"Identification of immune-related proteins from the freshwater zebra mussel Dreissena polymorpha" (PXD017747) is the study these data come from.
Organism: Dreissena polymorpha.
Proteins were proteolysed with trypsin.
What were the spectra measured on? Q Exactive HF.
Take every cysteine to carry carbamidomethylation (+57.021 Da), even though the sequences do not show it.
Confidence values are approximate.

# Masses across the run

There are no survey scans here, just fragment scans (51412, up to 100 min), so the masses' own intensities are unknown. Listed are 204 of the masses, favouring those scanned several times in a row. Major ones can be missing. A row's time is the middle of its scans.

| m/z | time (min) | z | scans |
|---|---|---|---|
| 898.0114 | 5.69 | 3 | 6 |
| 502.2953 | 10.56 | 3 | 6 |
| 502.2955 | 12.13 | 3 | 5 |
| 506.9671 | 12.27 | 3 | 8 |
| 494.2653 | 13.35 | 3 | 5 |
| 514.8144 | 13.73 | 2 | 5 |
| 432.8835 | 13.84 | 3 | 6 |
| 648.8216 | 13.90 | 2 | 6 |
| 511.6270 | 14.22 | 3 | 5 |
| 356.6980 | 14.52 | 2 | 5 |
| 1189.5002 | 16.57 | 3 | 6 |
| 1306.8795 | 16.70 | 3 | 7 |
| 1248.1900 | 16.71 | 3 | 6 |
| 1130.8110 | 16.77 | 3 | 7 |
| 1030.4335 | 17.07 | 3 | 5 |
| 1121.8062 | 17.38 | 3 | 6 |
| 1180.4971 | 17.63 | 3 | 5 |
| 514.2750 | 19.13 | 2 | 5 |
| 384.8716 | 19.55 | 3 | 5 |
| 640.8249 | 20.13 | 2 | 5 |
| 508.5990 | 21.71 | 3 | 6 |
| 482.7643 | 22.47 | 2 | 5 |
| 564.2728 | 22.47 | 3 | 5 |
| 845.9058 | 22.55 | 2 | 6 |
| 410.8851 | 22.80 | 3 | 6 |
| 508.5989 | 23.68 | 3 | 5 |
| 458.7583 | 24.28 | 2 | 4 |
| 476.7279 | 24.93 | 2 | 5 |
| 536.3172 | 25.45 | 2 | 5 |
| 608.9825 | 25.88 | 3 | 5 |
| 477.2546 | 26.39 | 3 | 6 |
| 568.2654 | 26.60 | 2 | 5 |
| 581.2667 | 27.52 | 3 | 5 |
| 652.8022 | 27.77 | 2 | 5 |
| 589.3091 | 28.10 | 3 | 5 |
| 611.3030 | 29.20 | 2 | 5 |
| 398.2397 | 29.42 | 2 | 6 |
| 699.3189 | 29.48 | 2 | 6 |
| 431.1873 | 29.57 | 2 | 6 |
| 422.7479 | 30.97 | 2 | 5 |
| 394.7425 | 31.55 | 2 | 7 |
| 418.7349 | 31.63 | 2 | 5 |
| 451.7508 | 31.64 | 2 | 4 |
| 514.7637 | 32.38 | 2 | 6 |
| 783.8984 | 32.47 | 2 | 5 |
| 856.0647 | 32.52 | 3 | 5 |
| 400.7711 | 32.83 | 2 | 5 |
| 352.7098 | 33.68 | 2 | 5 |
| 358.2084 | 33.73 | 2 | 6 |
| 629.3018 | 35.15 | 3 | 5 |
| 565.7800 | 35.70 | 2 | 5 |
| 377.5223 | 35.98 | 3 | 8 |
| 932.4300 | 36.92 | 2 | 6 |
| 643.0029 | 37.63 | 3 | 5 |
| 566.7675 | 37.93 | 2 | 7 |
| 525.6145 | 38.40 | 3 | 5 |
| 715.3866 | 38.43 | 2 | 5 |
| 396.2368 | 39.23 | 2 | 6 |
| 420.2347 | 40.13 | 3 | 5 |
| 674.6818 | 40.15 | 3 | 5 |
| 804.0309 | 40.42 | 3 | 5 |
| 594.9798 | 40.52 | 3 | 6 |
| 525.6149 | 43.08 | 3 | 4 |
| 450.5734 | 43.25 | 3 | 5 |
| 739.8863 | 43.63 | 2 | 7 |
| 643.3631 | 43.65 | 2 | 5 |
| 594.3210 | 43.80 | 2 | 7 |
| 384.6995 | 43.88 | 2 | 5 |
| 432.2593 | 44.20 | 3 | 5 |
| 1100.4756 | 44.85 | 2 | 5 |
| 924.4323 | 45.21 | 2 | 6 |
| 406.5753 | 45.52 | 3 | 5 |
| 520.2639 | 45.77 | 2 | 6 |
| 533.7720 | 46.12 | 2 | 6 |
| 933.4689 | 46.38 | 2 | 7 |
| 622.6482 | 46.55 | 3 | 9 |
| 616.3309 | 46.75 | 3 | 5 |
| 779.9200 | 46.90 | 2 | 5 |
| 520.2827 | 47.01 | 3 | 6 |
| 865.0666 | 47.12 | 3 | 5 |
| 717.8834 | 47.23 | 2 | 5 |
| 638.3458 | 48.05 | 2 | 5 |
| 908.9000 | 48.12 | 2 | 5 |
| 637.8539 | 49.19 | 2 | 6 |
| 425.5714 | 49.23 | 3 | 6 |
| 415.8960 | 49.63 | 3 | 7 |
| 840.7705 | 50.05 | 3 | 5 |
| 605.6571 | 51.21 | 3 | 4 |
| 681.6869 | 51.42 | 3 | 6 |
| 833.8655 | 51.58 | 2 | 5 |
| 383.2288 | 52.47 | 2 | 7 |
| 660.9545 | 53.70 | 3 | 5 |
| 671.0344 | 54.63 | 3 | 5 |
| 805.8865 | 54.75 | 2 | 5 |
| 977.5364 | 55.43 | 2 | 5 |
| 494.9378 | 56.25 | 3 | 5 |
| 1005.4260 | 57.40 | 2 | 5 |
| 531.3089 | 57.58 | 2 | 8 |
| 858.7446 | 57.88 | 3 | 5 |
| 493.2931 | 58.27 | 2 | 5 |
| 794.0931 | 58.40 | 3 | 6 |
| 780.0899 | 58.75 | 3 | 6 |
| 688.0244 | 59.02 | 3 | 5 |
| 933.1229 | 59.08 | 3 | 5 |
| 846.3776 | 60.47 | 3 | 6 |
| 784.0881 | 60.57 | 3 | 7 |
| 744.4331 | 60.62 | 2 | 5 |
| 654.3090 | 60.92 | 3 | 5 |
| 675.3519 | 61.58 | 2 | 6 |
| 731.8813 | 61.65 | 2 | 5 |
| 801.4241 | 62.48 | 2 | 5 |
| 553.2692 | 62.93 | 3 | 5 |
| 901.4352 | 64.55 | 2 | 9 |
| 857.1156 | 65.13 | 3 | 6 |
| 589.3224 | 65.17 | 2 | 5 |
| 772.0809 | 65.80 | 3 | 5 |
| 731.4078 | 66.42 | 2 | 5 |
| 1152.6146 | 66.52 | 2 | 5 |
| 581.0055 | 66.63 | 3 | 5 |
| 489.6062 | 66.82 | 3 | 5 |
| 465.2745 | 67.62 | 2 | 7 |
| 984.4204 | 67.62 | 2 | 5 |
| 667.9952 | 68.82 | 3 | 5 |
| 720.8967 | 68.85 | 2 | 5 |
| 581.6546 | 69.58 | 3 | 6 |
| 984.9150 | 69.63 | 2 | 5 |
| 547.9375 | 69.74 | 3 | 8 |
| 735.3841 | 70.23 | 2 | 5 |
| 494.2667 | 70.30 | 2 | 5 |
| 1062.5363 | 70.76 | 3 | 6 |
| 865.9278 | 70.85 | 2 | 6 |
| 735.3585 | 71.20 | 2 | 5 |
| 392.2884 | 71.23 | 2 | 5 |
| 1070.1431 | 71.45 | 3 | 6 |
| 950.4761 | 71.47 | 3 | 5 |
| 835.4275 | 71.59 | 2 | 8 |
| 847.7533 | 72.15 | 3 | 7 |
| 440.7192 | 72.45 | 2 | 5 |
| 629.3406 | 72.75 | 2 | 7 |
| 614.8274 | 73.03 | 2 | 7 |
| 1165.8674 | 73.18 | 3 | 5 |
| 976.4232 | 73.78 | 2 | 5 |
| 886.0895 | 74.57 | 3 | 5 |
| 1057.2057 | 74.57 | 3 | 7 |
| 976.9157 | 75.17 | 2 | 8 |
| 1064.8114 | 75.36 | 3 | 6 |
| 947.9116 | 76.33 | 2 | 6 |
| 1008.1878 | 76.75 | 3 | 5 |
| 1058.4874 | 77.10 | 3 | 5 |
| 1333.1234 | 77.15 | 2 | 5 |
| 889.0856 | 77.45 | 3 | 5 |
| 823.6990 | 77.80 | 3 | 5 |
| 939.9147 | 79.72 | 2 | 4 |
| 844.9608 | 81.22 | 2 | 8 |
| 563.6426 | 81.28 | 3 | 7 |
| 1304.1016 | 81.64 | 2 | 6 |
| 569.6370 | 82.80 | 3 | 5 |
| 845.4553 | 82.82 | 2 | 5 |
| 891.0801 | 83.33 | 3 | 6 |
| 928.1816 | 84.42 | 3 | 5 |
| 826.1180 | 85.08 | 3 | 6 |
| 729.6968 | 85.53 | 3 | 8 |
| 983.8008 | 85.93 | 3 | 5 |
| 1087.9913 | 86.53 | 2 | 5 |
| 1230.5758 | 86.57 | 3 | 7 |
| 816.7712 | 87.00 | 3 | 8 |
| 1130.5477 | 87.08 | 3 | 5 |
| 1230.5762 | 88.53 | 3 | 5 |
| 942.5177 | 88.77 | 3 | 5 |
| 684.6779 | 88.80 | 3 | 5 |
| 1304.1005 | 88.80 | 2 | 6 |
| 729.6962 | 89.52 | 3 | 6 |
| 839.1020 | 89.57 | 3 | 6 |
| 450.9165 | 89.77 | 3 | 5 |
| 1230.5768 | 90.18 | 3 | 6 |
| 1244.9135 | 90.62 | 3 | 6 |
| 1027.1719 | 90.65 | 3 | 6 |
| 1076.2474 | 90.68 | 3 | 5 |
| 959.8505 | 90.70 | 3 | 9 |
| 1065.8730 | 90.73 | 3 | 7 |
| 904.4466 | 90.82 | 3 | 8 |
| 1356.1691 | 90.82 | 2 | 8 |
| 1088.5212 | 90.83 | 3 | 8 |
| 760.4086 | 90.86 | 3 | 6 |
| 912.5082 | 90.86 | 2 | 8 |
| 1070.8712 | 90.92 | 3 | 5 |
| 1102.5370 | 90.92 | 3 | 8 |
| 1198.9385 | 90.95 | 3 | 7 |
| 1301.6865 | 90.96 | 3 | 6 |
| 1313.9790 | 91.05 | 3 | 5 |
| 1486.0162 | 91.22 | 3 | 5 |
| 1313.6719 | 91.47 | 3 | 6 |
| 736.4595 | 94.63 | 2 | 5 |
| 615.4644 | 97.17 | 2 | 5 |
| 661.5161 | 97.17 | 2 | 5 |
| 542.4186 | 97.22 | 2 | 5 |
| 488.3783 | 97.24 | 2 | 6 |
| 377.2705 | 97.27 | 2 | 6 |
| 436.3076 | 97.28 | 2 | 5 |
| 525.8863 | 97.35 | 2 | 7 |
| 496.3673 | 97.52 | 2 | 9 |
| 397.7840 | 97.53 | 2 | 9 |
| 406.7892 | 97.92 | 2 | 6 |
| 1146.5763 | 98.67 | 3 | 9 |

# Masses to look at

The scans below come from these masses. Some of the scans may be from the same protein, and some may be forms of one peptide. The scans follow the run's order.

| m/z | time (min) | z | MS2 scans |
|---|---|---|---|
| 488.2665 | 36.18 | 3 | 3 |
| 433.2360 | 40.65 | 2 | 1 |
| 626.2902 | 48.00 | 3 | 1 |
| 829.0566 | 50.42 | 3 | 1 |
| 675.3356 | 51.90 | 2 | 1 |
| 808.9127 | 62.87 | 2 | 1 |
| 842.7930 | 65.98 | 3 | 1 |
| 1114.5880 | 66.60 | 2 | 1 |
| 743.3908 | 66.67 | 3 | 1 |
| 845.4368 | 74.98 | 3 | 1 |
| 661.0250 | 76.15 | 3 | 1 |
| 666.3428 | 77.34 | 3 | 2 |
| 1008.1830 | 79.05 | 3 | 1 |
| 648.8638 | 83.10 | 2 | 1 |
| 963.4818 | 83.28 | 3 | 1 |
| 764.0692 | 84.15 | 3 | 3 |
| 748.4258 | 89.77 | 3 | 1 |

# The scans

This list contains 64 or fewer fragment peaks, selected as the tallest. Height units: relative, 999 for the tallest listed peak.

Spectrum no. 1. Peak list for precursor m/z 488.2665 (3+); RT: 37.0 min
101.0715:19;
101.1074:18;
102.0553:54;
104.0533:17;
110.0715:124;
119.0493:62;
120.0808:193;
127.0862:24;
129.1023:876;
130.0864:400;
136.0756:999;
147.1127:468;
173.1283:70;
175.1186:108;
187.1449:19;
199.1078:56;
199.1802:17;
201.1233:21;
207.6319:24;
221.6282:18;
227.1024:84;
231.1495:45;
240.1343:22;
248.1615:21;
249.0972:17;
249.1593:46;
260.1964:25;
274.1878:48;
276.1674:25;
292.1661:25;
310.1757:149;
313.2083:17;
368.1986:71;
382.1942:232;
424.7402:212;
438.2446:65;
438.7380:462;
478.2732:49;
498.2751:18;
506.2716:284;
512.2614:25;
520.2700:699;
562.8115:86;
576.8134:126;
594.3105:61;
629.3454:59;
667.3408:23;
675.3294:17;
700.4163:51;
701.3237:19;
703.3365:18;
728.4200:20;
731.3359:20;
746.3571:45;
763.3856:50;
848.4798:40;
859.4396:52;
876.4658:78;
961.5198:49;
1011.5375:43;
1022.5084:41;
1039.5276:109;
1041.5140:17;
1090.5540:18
Annotated peaks:
147.1127 y1
310.1757 y2
313.2083 b2
221.6282 b3^2
763.3856 b6
382.1942 b6^2
876.4658 b7
438.7380 b7^2
1039.5276 b8
520.2700 b8^2
576.8134 b9^2
129.1023 y1-18
130.0864 y1-17
292.1661 y2-18
512.2614 b4-17
675.3294 b5-17
746.3571 b6-17
859.4396 b7-17
1022.5084 b8-17
1011.5375 a8
101.1074 immonium K
102.0553 immonium E
136.0756 immonium Y
Suggested sequence: RRESYAIYIYK as its M+1 isotope
Certainty: 90%
Competing matches: KFPESEEKDILK (5%)
Different peptides fit this precursor.
From: Histone H2B (DPMN_194676, A0A9D3XW91)

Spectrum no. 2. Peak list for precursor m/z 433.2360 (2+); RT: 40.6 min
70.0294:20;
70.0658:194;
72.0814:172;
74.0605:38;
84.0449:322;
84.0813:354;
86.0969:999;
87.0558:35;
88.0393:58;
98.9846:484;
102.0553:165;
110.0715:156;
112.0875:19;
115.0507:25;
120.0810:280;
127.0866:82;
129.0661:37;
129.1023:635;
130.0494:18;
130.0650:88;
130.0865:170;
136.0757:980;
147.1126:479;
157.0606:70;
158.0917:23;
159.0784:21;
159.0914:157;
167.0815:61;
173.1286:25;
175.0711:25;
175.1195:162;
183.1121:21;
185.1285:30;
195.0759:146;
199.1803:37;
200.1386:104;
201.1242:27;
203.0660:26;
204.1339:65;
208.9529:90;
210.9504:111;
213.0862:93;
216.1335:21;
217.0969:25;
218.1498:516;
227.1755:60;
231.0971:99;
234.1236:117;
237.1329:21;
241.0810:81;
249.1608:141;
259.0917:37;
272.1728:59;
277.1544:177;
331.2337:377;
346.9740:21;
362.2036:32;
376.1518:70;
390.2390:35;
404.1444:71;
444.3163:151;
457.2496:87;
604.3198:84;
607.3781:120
Annotated peaks:
147.1126 y1
218.1498 y2
331.2337 y3
444.3163 y4
607.3781 y5
259.0917 b2
129.1023 y1-18
130.0865 y1-17
200.1386 y2-18
201.1242 y2-17
241.0810 b2-18
404.1444 b3-18
102.0553 a1
231.0971 a2
185.1285 internal LA
199.1803 internal LL-28
227.1755 internal LL
249.1608 internal YL-28
277.1544 internal YL
390.2390 internal YLL
84.0449 immonium E-18
84.0813 immonium K-17
86.0969 immonium L/I
136.0757 immonium Y
Suggested sequence: EEYLLAK
Certainty: 99%
From: Ras GTPase-activating-like protein IQGAP1 (DPMN_106592, A0A9D4K591)

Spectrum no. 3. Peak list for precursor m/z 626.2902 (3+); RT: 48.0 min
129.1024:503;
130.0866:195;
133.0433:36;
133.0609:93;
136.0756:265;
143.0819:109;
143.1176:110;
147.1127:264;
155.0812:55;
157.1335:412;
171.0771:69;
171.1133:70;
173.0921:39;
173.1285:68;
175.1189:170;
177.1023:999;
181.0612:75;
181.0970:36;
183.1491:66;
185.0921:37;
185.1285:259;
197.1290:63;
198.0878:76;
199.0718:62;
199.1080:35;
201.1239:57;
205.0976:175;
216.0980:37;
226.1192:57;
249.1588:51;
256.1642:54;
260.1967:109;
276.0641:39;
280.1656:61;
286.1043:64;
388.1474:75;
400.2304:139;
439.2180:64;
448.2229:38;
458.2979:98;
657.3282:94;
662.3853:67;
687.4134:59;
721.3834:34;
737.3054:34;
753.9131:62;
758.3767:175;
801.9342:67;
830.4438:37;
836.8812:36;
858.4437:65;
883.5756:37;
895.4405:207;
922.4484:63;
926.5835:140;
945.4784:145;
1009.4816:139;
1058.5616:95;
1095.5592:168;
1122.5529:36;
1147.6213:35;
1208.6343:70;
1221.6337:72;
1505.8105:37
Annotated peaks:
147.1127 y1
260.1967 y2
922.4484 y7
1009.4816 y8
1122.5529 y9
836.8812 y15^2
205.0976 b2
129.1024 y1-18
130.0866 y1-17
721.3834 y6-64
858.4437 y7-64
945.4784 y8-64
1058.5616 y9-64
1221.6337 y10-64
177.1023 a2
136.0756 immonium Y
Suggested sequence: GFGGDSAYLSHM(ox)NTYIK
Certainty: 90%
From: Ras GTPase-activating-like protein IQGAP1 (DPMN_106592, A0A9D4K591)
Probable co-eluting peptide: QSGPPSLLSIHTQEPQR [z=3] - y1 175.1189, b2 216.0980, y3 400.2304, y5 657.3282, y6 758.3767, y7 895.4405, y9 1095.5592, y10 1208.6343, y13 1505.8105

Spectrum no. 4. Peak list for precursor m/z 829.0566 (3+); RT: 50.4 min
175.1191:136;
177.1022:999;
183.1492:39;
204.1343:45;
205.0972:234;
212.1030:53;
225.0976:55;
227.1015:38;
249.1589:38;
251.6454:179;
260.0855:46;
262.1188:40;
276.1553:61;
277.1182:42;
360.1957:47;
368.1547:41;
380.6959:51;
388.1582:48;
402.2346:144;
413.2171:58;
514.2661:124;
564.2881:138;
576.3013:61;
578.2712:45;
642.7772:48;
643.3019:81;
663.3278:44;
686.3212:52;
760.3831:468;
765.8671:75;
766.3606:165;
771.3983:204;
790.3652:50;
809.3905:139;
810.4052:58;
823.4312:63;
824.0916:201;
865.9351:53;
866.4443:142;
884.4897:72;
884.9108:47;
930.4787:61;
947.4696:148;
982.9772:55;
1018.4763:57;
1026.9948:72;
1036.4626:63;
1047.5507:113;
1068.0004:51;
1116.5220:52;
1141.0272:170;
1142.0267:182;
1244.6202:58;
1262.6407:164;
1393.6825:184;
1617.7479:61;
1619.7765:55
Relative to scan 3, this peptide measures about 608.30 Da heavier. Shared peaks include scan 3's b2. Moved by the same mass, divided by the ion's charge: that scan's y8 to 1617.7479 (y13 here), y15^2 to 1141.0272 (y20^2 here).
Annotated peaks:
276.1553 y2
413.2171 y3
514.2661 y4
643.3019 y5
771.3983 y6
884.4897 y7
1047.5507 y8
1262.6407 y10
1393.6825 y11
765.8671 y12^2
1617.7479 y13
809.3905 y13^2
865.9351 y14^2
947.4696 y15^2
982.9772 y16^2
1141.0272 y20^2
205.0972 b2
262.1188 b3
1244.6202 y10-18
177.1022 a2
225.0976 internal SH
368.1547 internal ETH
Suggested sequence: GFGGDSAYLSHMNTYIKETHEK
Certainty: 99%
From: Ras GTPase-activating-like protein IQGAP1 (DPMN_106592, A0A9D4K591)

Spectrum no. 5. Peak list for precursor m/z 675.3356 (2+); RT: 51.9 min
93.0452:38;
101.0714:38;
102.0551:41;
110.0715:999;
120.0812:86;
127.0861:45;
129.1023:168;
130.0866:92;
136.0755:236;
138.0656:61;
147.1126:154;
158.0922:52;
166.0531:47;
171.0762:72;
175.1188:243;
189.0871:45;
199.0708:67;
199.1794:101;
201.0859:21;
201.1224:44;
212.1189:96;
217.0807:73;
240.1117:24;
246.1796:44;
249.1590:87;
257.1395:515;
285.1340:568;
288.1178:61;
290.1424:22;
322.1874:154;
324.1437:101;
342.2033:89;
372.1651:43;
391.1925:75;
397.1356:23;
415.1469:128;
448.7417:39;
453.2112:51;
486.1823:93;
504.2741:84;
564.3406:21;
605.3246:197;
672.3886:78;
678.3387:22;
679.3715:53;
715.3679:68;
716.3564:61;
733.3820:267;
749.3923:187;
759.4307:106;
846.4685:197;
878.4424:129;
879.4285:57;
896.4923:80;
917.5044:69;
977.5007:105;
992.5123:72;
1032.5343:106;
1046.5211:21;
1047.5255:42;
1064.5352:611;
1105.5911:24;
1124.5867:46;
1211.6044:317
Annotated peaks:
175.1188 y1
290.1424 y2
391.1925 y3
504.2741 y4
605.3246 y5
733.3820 y6
846.4685 y7
917.5044 y8
1032.5343 y9
217.0807 b2
158.0922 y1-17
715.3679 y6-18
716.3564 y6-17
199.0708 b2-18
415.1469 b4-18
486.1823 b5-18
102.0551 a1
189.0871 a2
288.1178 internal TDA
101.0714 immonium Q
Suggested sequence: ESTDALQTLTDR
Certainty: 90%
From: Ras GTPase-activating-like protein IQGAP1 (DPMN_106592, A0A9D4K591)

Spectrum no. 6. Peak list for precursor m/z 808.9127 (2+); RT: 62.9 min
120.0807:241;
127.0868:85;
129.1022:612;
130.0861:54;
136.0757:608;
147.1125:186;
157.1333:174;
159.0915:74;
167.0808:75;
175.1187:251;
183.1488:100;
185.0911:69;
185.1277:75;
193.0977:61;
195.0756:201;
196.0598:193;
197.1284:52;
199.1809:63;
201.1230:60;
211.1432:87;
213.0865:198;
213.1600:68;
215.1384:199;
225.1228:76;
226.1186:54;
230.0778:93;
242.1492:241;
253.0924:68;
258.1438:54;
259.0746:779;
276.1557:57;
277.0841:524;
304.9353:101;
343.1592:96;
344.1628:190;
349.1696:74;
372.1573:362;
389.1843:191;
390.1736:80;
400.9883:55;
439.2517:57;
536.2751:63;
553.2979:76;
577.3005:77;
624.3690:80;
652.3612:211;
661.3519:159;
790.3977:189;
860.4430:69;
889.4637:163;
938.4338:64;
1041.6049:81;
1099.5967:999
Annotated peaks:
147.1125 y1
349.1696 y3
661.3519 y6
790.3977 y7
889.4637 y8
1099.5967 y10
277.0841 b2
390.1736 b3
129.1022 y1-18
130.0861 y1-17
213.0865 b2-64
259.0746 b2-18
372.1573 b3-18
343.1592 internal VEN
389.1843 internal M(ox)LQ
439.2517 internal PLVE
553.2979 internal PLVEN
652.3612 internal PLVENV
Suggested sequence: EM(ox)LQPLVENVVSDK
Certainty: 99%
From: Ras GTPase-activating-like protein IQGAP1 (DPMN_106592, A0A9D4K591)

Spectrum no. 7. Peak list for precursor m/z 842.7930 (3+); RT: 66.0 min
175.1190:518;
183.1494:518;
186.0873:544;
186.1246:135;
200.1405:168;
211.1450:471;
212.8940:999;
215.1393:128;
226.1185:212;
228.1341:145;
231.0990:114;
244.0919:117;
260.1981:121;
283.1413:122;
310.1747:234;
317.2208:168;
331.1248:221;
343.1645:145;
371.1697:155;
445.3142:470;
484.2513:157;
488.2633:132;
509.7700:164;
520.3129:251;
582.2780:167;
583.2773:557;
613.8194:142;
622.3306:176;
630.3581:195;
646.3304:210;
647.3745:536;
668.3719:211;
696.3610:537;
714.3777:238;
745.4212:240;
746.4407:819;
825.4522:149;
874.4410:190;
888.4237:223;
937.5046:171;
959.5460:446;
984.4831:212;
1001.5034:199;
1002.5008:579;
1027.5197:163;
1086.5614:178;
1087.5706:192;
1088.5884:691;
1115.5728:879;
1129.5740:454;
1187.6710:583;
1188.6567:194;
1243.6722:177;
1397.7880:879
Annotated peaks:
260.1981 y2
317.2208 y3
445.3142 y4
647.3745 y6
746.4407 y7
959.5460 y9
1088.5884 y10
1187.6710 y11
1397.7880 y13
186.0873 b2
371.1697 b4
484.2513 b5
888.4237 b8
1001.5034 b9
1129.5740 b10
613.8194 b11^2
630.3581 y6-17
937.5046 b9-64
984.4831 b9-17
183.1494 internal PL-28
186.1246 internal KG
211.1450 internal PL
226.1185 internal QP
244.0919 internal EN
343.1645 internal VEN
Suggested sequence: GQNALKEM(ox)LQPLVENVVSDKGLK
Certainty: 99%
From: Ras GTPase-activating-like protein IQGAP1 (DPMN_106592, A0A9D4K591)

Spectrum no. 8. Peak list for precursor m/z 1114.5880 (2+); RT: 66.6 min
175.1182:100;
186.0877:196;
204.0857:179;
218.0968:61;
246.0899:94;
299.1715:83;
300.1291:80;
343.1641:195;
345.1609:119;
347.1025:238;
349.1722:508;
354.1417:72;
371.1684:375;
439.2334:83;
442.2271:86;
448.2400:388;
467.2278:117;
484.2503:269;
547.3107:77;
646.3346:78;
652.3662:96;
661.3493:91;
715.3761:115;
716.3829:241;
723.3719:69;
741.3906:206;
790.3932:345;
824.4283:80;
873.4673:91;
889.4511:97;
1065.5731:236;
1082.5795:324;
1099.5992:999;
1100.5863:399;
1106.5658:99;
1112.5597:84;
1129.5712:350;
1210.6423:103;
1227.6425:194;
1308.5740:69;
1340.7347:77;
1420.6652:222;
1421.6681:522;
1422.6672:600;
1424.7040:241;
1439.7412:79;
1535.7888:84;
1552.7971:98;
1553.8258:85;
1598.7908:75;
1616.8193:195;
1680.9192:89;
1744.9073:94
Relative to scan 7, this peptide measures about 298.20 Da lighter. The peaks in common include that scan's b2, b4, b5 and b10. Shifted by that mass: that scan's y6 to 349.1722 (y3 here), y7 to 448.2400 (y4 here), y9 to 661.3493 (y6 here), y10 to 790.3932 (y7 here), y13 to 1099.5992 (y10 here).
Annotated peaks:
349.1722 y3
448.2400 y4
547.3107 y5
661.3493 y6
790.3932 y7
889.4511 y8
1099.5992 y10
1227.6425 y11
1340.7347 y12
1616.8193 y14
1744.9073 y15
186.0877 b2
300.1291 b3
371.1684 b4
484.2503 b5
741.3906 b7
1129.5712 b10
1082.5795 y10-17
1210.6423 y11-17
1598.7908 y14-18
1680.9192 y15-64
354.1417 b4-17
467.2278 b5-17
723.3719 b7-18
824.4283 b8-64
1065.5731 b10-64
1112.5597 b10-17
299.1715 internal NAL
442.2271 internal VENV
652.3662 internal PLVENV
Suggested sequence: GQNALKEM(ox)LQPLVENVVSDK
Certainty: 99%
From: Ras GTPase-activating-like protein IQGAP1 (DPMN_106592, A0A9D4K591)

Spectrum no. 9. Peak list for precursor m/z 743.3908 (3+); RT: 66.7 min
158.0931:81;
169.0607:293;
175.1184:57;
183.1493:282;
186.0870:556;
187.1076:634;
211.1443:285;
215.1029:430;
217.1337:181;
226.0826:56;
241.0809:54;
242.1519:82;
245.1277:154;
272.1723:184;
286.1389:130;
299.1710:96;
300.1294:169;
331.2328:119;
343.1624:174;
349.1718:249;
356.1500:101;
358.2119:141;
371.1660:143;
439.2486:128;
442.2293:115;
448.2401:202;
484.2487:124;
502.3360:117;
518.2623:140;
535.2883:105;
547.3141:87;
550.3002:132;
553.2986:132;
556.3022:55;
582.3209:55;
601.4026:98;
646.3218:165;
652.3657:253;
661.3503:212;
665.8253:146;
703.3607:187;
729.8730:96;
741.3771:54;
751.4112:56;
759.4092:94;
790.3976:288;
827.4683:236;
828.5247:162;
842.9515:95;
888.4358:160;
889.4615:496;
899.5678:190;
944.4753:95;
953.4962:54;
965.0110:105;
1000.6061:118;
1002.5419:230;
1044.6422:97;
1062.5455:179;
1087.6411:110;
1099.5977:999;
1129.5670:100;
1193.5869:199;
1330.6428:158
The same neutral mass as scan 8, at another charge and at about the same time. The peaks in common include scan 8's b10, y3, y4, y5, y6, y7, y8 and y10.
Annotated peaks:
349.1718 y3
448.2401 y4
547.3141 y5
661.3503 y6
790.3976 y7
889.4615 y8
1002.5419 y9
1099.5977 y10
550.3002 y10^2
965.0110 y17^2
186.0870 b2
300.1294 b3
371.1660 b4
484.2487 b5
741.3771 b7
888.4358 b8
1129.5670 b10
169.0607 b2-17
158.0931 a2
183.1493 internal PL-28
187.1076 internal VS
211.1443 internal PL
242.1519 internal LQ
299.1710 internal NAL
343.1624 internal VEN
442.2293 internal VENV
518.2623 internal LKEM(ox)
553.2986 internal PLVEN
652.3657 internal PLVENV
Suggested sequence: GQNALKEM(ox)LQPLVENVVSDK
Certainty: 99%
From: Ras GTPase-activating-like protein IQGAP1 (DPMN_106592, A0A9D4K591)

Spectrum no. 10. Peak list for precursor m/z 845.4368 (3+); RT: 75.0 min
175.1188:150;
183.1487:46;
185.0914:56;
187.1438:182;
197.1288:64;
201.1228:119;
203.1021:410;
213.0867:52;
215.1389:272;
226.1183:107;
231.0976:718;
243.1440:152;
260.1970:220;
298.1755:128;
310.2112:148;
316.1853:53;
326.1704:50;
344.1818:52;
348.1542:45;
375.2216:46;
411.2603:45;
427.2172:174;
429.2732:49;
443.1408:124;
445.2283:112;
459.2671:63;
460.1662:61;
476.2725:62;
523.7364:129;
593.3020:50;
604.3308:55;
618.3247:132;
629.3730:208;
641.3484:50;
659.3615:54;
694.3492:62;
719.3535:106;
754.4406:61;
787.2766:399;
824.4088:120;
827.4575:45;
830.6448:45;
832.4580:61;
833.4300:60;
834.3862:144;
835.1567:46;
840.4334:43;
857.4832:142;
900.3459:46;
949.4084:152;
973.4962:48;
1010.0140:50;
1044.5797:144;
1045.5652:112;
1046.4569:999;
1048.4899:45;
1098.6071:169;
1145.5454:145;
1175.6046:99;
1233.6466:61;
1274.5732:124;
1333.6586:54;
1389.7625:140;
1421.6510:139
Annotated peaks:
260.1970 y2
375.2216 y3
476.2725 y4
604.3308 y5
719.3535 y6
834.3862 y7
949.4084 y8
1046.4569 y9
523.7364 y9^2
1145.5454 y10
1274.5732 y11
1421.6510 y12
231.0976 b2
344.1818 b3
445.2283 b4
659.3615 b6
1389.7625 b12
213.0867 b2-18
326.1704 b3-18
427.2172 b4-18
641.3484 b6-18
754.4406 b7-18
203.1021 a2
316.1853 a3
187.1438 internal IT-28
197.1288 internal VP
215.1389 internal IT
243.1440 internal NK
429.2732 internal ITLT
443.1408 internal PDDD
460.1662 internal DDQT
Suggested sequence: TEITLTLVNKFEVPDDDQTDIK
Certainty: 99%
From: Ras GTPase-activating-like protein IQGAP1 (DPMN_106592, A0A9D4K591)

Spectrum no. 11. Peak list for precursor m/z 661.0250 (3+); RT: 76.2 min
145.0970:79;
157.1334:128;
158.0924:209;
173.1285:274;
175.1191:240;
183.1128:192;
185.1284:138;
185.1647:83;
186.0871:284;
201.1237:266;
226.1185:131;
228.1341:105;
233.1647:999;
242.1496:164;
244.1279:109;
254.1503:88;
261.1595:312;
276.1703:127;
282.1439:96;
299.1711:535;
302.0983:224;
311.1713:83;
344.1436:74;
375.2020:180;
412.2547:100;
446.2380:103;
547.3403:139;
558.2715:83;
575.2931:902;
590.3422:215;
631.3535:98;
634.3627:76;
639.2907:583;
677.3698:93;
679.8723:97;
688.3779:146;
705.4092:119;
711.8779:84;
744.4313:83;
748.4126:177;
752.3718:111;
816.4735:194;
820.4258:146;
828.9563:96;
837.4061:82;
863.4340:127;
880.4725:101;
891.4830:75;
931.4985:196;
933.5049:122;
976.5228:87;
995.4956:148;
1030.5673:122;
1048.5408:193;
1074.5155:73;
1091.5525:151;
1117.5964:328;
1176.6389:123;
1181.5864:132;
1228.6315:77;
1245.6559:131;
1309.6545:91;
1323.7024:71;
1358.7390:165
Annotated peaks:
175.1191 y1
639.2907 y5
752.3718 y6
880.4725 y7
995.4956 y8
1181.5864 y10
1309.6545 y11
711.8779 y12^2
261.1595 b2
375.2020 b3
446.2380 b4
158.0924 y1-17
575.2931 y5-64
688.3779 y6-64
816.4735 y7-64
863.4340 y7-17
931.4985 y8-64
1030.5673 y9-64
1117.5964 y10-64
1245.6559 y11-64
1358.7390 y12-64
679.8723 y12-64^2
233.1647 a2
299.1711 internal LNA
412.2547 internal LNAI
Suggested sequence: FLNAILQSVDKIPYGM(ox)R
Certainty: 99%
From: Ras GTPase-activating-like protein IQGAP1 (DPMN_106592, A0A9D4K591)

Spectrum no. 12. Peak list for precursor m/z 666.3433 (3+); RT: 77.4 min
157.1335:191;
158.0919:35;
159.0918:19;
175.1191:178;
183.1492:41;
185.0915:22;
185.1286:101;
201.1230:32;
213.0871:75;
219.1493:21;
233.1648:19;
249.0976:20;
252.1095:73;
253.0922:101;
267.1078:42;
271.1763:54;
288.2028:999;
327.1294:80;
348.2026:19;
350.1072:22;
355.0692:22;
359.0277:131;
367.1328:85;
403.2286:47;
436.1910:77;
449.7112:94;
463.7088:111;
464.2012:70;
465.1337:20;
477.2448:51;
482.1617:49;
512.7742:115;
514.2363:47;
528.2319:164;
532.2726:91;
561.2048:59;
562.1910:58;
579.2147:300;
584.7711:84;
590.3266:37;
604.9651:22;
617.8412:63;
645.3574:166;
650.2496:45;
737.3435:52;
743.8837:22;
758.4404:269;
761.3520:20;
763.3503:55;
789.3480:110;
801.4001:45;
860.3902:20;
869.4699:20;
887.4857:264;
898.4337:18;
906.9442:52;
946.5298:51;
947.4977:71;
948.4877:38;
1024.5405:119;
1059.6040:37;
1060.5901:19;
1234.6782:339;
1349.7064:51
Annotated peaks:
175.1191 y1
288.2028 y2
403.2286 y3
532.2726 y4
645.3574 y5
758.4404 y6
887.4857 y7
1024.5405 y8
512.7742 y8^2
1234.6782 y10
617.8412 y10^2
1349.7064 y11
743.8837 y12^2
906.9442 y15^2
604.9651 y15^3
185.1286 b2
860.3902 b8
158.0919 y1-17
271.1763 y2-17
869.4699 y7-18
898.4337 y15-17^2
157.1335 a2
185.0915 internal PD-28
213.0871 internal PD
249.0976 internal HE-18
252.1095 internal NH
253.0922 internal HD
267.1078 internal HE
327.1294 internal PDN
348.2026 internal PLH
367.1328 internal DNH
477.2448 internal PLHE
482.1617 internal DNHD
579.2147 internal PDNHD
590.3266 internal PLHEL
Suggested sequence: IAPDNHDPLHELLEDLR
Certainty: 99%
From: Ras GTPase-activating-like protein IQGAP1 (DPMN_106592, A0A9D4K591)

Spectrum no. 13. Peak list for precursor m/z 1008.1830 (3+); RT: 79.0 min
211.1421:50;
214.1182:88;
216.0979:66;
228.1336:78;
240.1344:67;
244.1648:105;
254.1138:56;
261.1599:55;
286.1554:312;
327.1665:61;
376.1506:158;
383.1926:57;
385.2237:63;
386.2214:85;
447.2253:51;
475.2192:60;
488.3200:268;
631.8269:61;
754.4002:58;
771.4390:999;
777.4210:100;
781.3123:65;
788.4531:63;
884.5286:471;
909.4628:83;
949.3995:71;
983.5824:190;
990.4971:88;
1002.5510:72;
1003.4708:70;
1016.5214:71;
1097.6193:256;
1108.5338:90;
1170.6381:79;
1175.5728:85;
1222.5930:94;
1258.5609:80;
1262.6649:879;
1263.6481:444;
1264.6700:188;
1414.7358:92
Annotated peaks:
788.4531 y7
1002.5510 y9
1262.6649 y11
286.1554 b2
385.2237 b3
1258.5609 b11
214.1182 internal VN
376.1506 internal PYD
475.2192 internal PYDV
Suggested sequence: VWVNQQESETGVTSTLPYDVSIEQALK as its M+1 isotope
Certainty: 55%
From: Ras GTPase-activating-like protein IQGAP1 (DPMN_106592, A0A9D4K591), if the peptide is right

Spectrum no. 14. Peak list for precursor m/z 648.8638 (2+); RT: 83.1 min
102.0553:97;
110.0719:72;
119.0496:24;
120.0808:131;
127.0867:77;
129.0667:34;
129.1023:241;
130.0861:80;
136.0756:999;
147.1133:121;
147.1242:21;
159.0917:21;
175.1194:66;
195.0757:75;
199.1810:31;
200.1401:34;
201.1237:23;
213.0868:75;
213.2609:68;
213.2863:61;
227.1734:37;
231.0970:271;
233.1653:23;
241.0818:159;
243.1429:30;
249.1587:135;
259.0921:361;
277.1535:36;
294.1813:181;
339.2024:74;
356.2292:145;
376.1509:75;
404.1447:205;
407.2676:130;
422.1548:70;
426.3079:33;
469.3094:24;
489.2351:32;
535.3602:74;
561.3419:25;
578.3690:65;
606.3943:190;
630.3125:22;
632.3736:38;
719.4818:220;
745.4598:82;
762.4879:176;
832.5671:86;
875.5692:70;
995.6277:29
Compared with scan 2, the neutral mass is about 431.26 Da heavier. Recurring here: that scan's b2 and y1. Shifted by that mass: that scan's y3 to 762.4879 (y6 here), y4 to 875.5692 (y7 here).
Annotated peaks:
147.1133 y1
294.1813 y2
407.2676 y3
578.3690 y4
762.4879 y6
875.5692 y7
259.0921 b2
422.1548 b3
129.1023 y1-18
130.0861 y1-17
277.1535 y2-17
561.3419 y4-17
632.3736 y5-17
745.4598 y6-17
241.0818 b2-18
404.1447 b3-18
630.3125 b5-18
102.0553 a1
231.0970 a2
199.1810 internal LL-28
227.1734 internal LL
243.1429 internal AK(carb)
356.2292 internal LAK(carb)
120.0808 immonium F
136.0756 immonium Y
Suggested sequence: EEYLLAK(carb)LFK
Certainty: 90%
From: Ras GTPase-activating-like protein IQGAP1 (DPMN_106592, A0A9D4K591)

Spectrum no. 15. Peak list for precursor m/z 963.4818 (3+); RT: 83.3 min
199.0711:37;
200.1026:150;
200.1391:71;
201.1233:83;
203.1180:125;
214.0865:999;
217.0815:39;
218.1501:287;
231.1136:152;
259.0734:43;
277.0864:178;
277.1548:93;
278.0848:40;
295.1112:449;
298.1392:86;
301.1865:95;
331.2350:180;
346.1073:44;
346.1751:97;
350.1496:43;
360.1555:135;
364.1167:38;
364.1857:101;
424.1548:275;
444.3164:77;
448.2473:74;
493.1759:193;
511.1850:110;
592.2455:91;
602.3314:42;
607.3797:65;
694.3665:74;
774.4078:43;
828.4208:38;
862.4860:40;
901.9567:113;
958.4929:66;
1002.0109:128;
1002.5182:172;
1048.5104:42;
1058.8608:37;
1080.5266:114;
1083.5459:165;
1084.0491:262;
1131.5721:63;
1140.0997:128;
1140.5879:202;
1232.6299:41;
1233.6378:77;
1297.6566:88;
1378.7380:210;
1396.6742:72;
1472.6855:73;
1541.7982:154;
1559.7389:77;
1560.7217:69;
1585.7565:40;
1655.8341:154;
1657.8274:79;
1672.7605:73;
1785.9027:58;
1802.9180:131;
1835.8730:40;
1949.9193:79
Against scan 2, the neutral mass is about 2022.97 Da heavier. The peaks in common include that scan's y2, y3, y4 and y5.
Annotated peaks:
218.1501 y2
331.2350 y3
444.3164 y4
607.3797 y5
1378.7380 y12
1541.7982 y13
1655.8341 y14
828.4208 y14^2
1802.9180 y15
901.9567 y15^2
958.4929 y16^2
1002.0109 y17^2
1083.5459 y18^2
1140.0997 y19^2
1297.6566 y22^2
295.1112 b2
424.1548 b3
511.1850 b4
200.1391 y2-18
201.1233 y2-17
1785.9027 y15-17
1131.5721 y19-17^2
231.1136 b2-64
360.1555 b3-64
493.1759 b4-18
592.2455 b5-18
199.0711 internal ES-18
217.0815 internal ES
259.0734 internal M(ox)E-18
277.0864 internal M(ox)E
277.1548 internal IY
346.1073 internal M(ox)ES-18
346.1751 internal IYS-18
364.1167 internal M(ox)ES
364.1857 internal IYS
1002.5182 y17^2+i
1084.0491 y18^2+i
Suggested sequence: FM(ox)ESVIYSLFNYGSNVREEYLLAK
Certainty: 99%
From: Ras GTPase-activating-like protein IQGAP1 (DPMN_106592, A0A9D4K591)

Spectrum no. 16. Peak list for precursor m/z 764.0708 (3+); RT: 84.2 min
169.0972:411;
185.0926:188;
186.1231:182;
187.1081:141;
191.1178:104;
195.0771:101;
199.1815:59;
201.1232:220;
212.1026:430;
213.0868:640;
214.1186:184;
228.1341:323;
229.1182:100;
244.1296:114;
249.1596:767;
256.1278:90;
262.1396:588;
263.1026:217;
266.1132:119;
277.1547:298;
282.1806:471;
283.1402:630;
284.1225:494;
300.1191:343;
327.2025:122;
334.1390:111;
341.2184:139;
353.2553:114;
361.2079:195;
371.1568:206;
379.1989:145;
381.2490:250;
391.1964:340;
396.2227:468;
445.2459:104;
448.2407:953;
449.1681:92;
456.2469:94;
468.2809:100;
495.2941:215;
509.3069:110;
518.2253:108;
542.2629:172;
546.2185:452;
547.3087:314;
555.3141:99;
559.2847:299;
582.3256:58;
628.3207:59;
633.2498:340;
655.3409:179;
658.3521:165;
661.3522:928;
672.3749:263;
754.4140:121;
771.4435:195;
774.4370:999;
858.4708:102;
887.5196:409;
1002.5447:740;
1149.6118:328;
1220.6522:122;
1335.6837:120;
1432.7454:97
Annotated peaks:
262.1396 y2
361.2079 y3
448.2407 y4
547.3087 y5
661.3522 y6
774.4370 y7
887.5196 y8
1002.5447 y9
1149.6118 y10
1220.6522 y11
1335.6837 y12
1432.7454 y13
277.1547 b2
391.1964 b3
559.2847 b5
672.3749 b6
771.4435 b7
858.4708 b8
244.1296 y2-18
542.2629 b5-17
655.3409 b6-17
754.4140 b7-17
249.1596 a2
169.0972 internal PA
185.0926 internal SP
186.1231 internal NV-28
187.1081 internal VS
201.1232 internal DI-28
212.1026 internal NP
213.0868 internal PD
214.1186 internal NV
228.1341 internal IN
229.1182 internal DI
263.1026 internal FD
282.1806 internal PAI
283.1402 internal NPA
284.1225 internal PDA
300.1191 internal SPD
327.2025 internal INV
334.1390 internal DAF
341.2184 internal IIN
371.1568 internal SPDA
381.2490 internal PAIV
396.2227 internal INPA
449.1681 internal DAFD
456.2469 internal DIIN
468.2809 internal PAIVS
546.2185 internal PDAFD
Suggested sequence: YINPAIVSPDAFDIINVSVDK
Certainty: 99%
From: Ras GTPase-activating-like protein IQGAP1 (DPMN_106592, A0A9D4K591)

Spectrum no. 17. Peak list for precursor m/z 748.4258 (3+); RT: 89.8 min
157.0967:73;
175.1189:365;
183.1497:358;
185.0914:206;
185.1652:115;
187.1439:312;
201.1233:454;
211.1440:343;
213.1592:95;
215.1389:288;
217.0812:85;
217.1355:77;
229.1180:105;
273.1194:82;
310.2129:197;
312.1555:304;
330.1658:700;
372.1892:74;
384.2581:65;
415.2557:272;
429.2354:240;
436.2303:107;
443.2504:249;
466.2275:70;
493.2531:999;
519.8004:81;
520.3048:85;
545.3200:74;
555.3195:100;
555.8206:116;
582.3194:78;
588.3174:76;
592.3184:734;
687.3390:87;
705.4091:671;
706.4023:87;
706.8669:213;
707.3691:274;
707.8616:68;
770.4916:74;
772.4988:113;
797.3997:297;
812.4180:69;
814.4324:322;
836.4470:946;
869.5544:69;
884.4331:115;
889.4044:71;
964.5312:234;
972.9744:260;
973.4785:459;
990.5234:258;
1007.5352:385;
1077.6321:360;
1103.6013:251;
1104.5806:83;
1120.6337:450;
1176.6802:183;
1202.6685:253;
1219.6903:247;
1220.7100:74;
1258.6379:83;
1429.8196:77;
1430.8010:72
Annotated peaks:
175.1189 y1
436.2303 y3
493.2531 y4
592.3184 y5
705.4091 y6
836.4470 y7
1007.5352 y8
1120.6337 y9
1219.6903 y10
1429.8196 y12
215.1389 b2
330.1658 b3
443.2504 b4
814.4324 b8
990.5234 y8-17
1103.6013 y9-17
1202.6685 y10-17
312.1555 b3-18
797.3997 b8-17
187.1439 a2
415.2557 a4
157.0967 internal VG
183.1497 internal PL-28
185.1652 internal IV-28
201.1233 internal VT
211.1440 internal PL
213.1592 internal IV
217.0812 internal TD
229.1180 internal DI
273.1194 internal TGN
310.2129 internal PLV
372.1892 internal VTGN
384.2581 internal VIK(carb)
429.2354 internal TDIV
Suggested sequence: ITDIVTGNPLVIK(carb)MIVGFNR
Certainty: 90%
From: Ras GTPase-activating-like protein IQGAP1 (DPMN_106592, A0A9D4K591)

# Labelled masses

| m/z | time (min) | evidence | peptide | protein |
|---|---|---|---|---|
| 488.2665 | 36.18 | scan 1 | RRESYAIYIYK as its M+1 isotope | Histone H2B (A0A9D3XW91) |
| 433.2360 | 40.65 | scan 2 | EEYLLAK | Ras GTPase-activating-like protein IQGAP1 (A0A9D4K591) |
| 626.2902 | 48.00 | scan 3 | GFGGDSAYLSHM(ox)NTYIK | Ras GTPase-activating-like protein IQGAP1 (A0A9D4K591) |
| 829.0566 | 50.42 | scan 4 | GFGGDSAYLSHMNTYIKETHEK | Ras GTPase-activating-like protein IQGAP1 (A0A9D4K591) |
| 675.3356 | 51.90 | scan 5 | ESTDALQTLTDR | Ras GTPase-activating-like protein IQGAP1 (A0A9D4K591) |
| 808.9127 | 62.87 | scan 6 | EM(ox)LQPLVENVVSDK | Ras GTPase-activating-like protein IQGAP1 (A0A9D4K591) |
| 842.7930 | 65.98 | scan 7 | GQNALKEM(ox)LQPLVENVVSDKGLK | Ras GTPase-activating-like protein IQGAP1 (A0A9D4K591) |
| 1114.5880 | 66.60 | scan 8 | GQNALKEM(ox)LQPLVENVVSDK | Ras GTPase-activating-like protein IQGAP1 (A0A9D4K591) |
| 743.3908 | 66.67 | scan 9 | GQNALKEM(ox)LQPLVENVVSDK | Ras GTPase-activating-like protein IQGAP1 (A0A9D4K591) |
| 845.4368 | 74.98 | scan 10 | TEITLTLVNKFEVPDDDQTDIK | Ras GTPase-activating-like protein IQGAP1 (A0A9D4K591) |
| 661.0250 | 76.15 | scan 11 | FLNAILQSVDKIPYGM(ox)R | Ras GTPase-activating-like protein IQGAP1 (A0A9D4K591) |
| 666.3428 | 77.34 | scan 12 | IAPDNHDPLHELLEDLR | Ras GTPase-activating-like protein IQGAP1 (A0A9D4K591) |
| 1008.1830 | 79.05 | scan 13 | VWVNQQESETGVTSTLPYDVSIEQALK as its M+1 isotope (uncertain) | Ras GTPase-activating-like protein IQGAP1 (A0A9D4K591), if the peptide is right |
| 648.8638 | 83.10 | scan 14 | EEYLLAK(carb)LFK | Ras GTPase-activating-like protein IQGAP1 (A0A9D4K591) |
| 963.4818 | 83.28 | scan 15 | FM(ox)ESVIYSLFNYGSNVREEYLLAK | Ras GTPase-activating-like protein IQGAP1 (A0A9D4K591) |
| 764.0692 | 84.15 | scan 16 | YINPAIVSPDAFDIINVSVDK | Ras GTPase-activating-like protein IQGAP1 (A0A9D4K591) |
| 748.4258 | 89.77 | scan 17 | ITDIVTGNPLVIK(carb)MIVGFNR | Ras GTPase-activating-like protein IQGAP1 (A0A9D4K591) |

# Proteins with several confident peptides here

- Scans 2, 3, 4, 5, 6, 7, 8, 9, 10, 11, 12, 14, 15, 16 and 17: 14 peptides of Ras GTPase-activating-like protein IQGAP1 (DPMN_106592, A0A9D4K591). These scans cover residues 1123-1149, 1163-1182, 1186-1208, 1255-1283, 1317-1337, 1362-1383, 1438-1454 and 1484-1505 of its 1609 residues. Scan 13 may belong here too.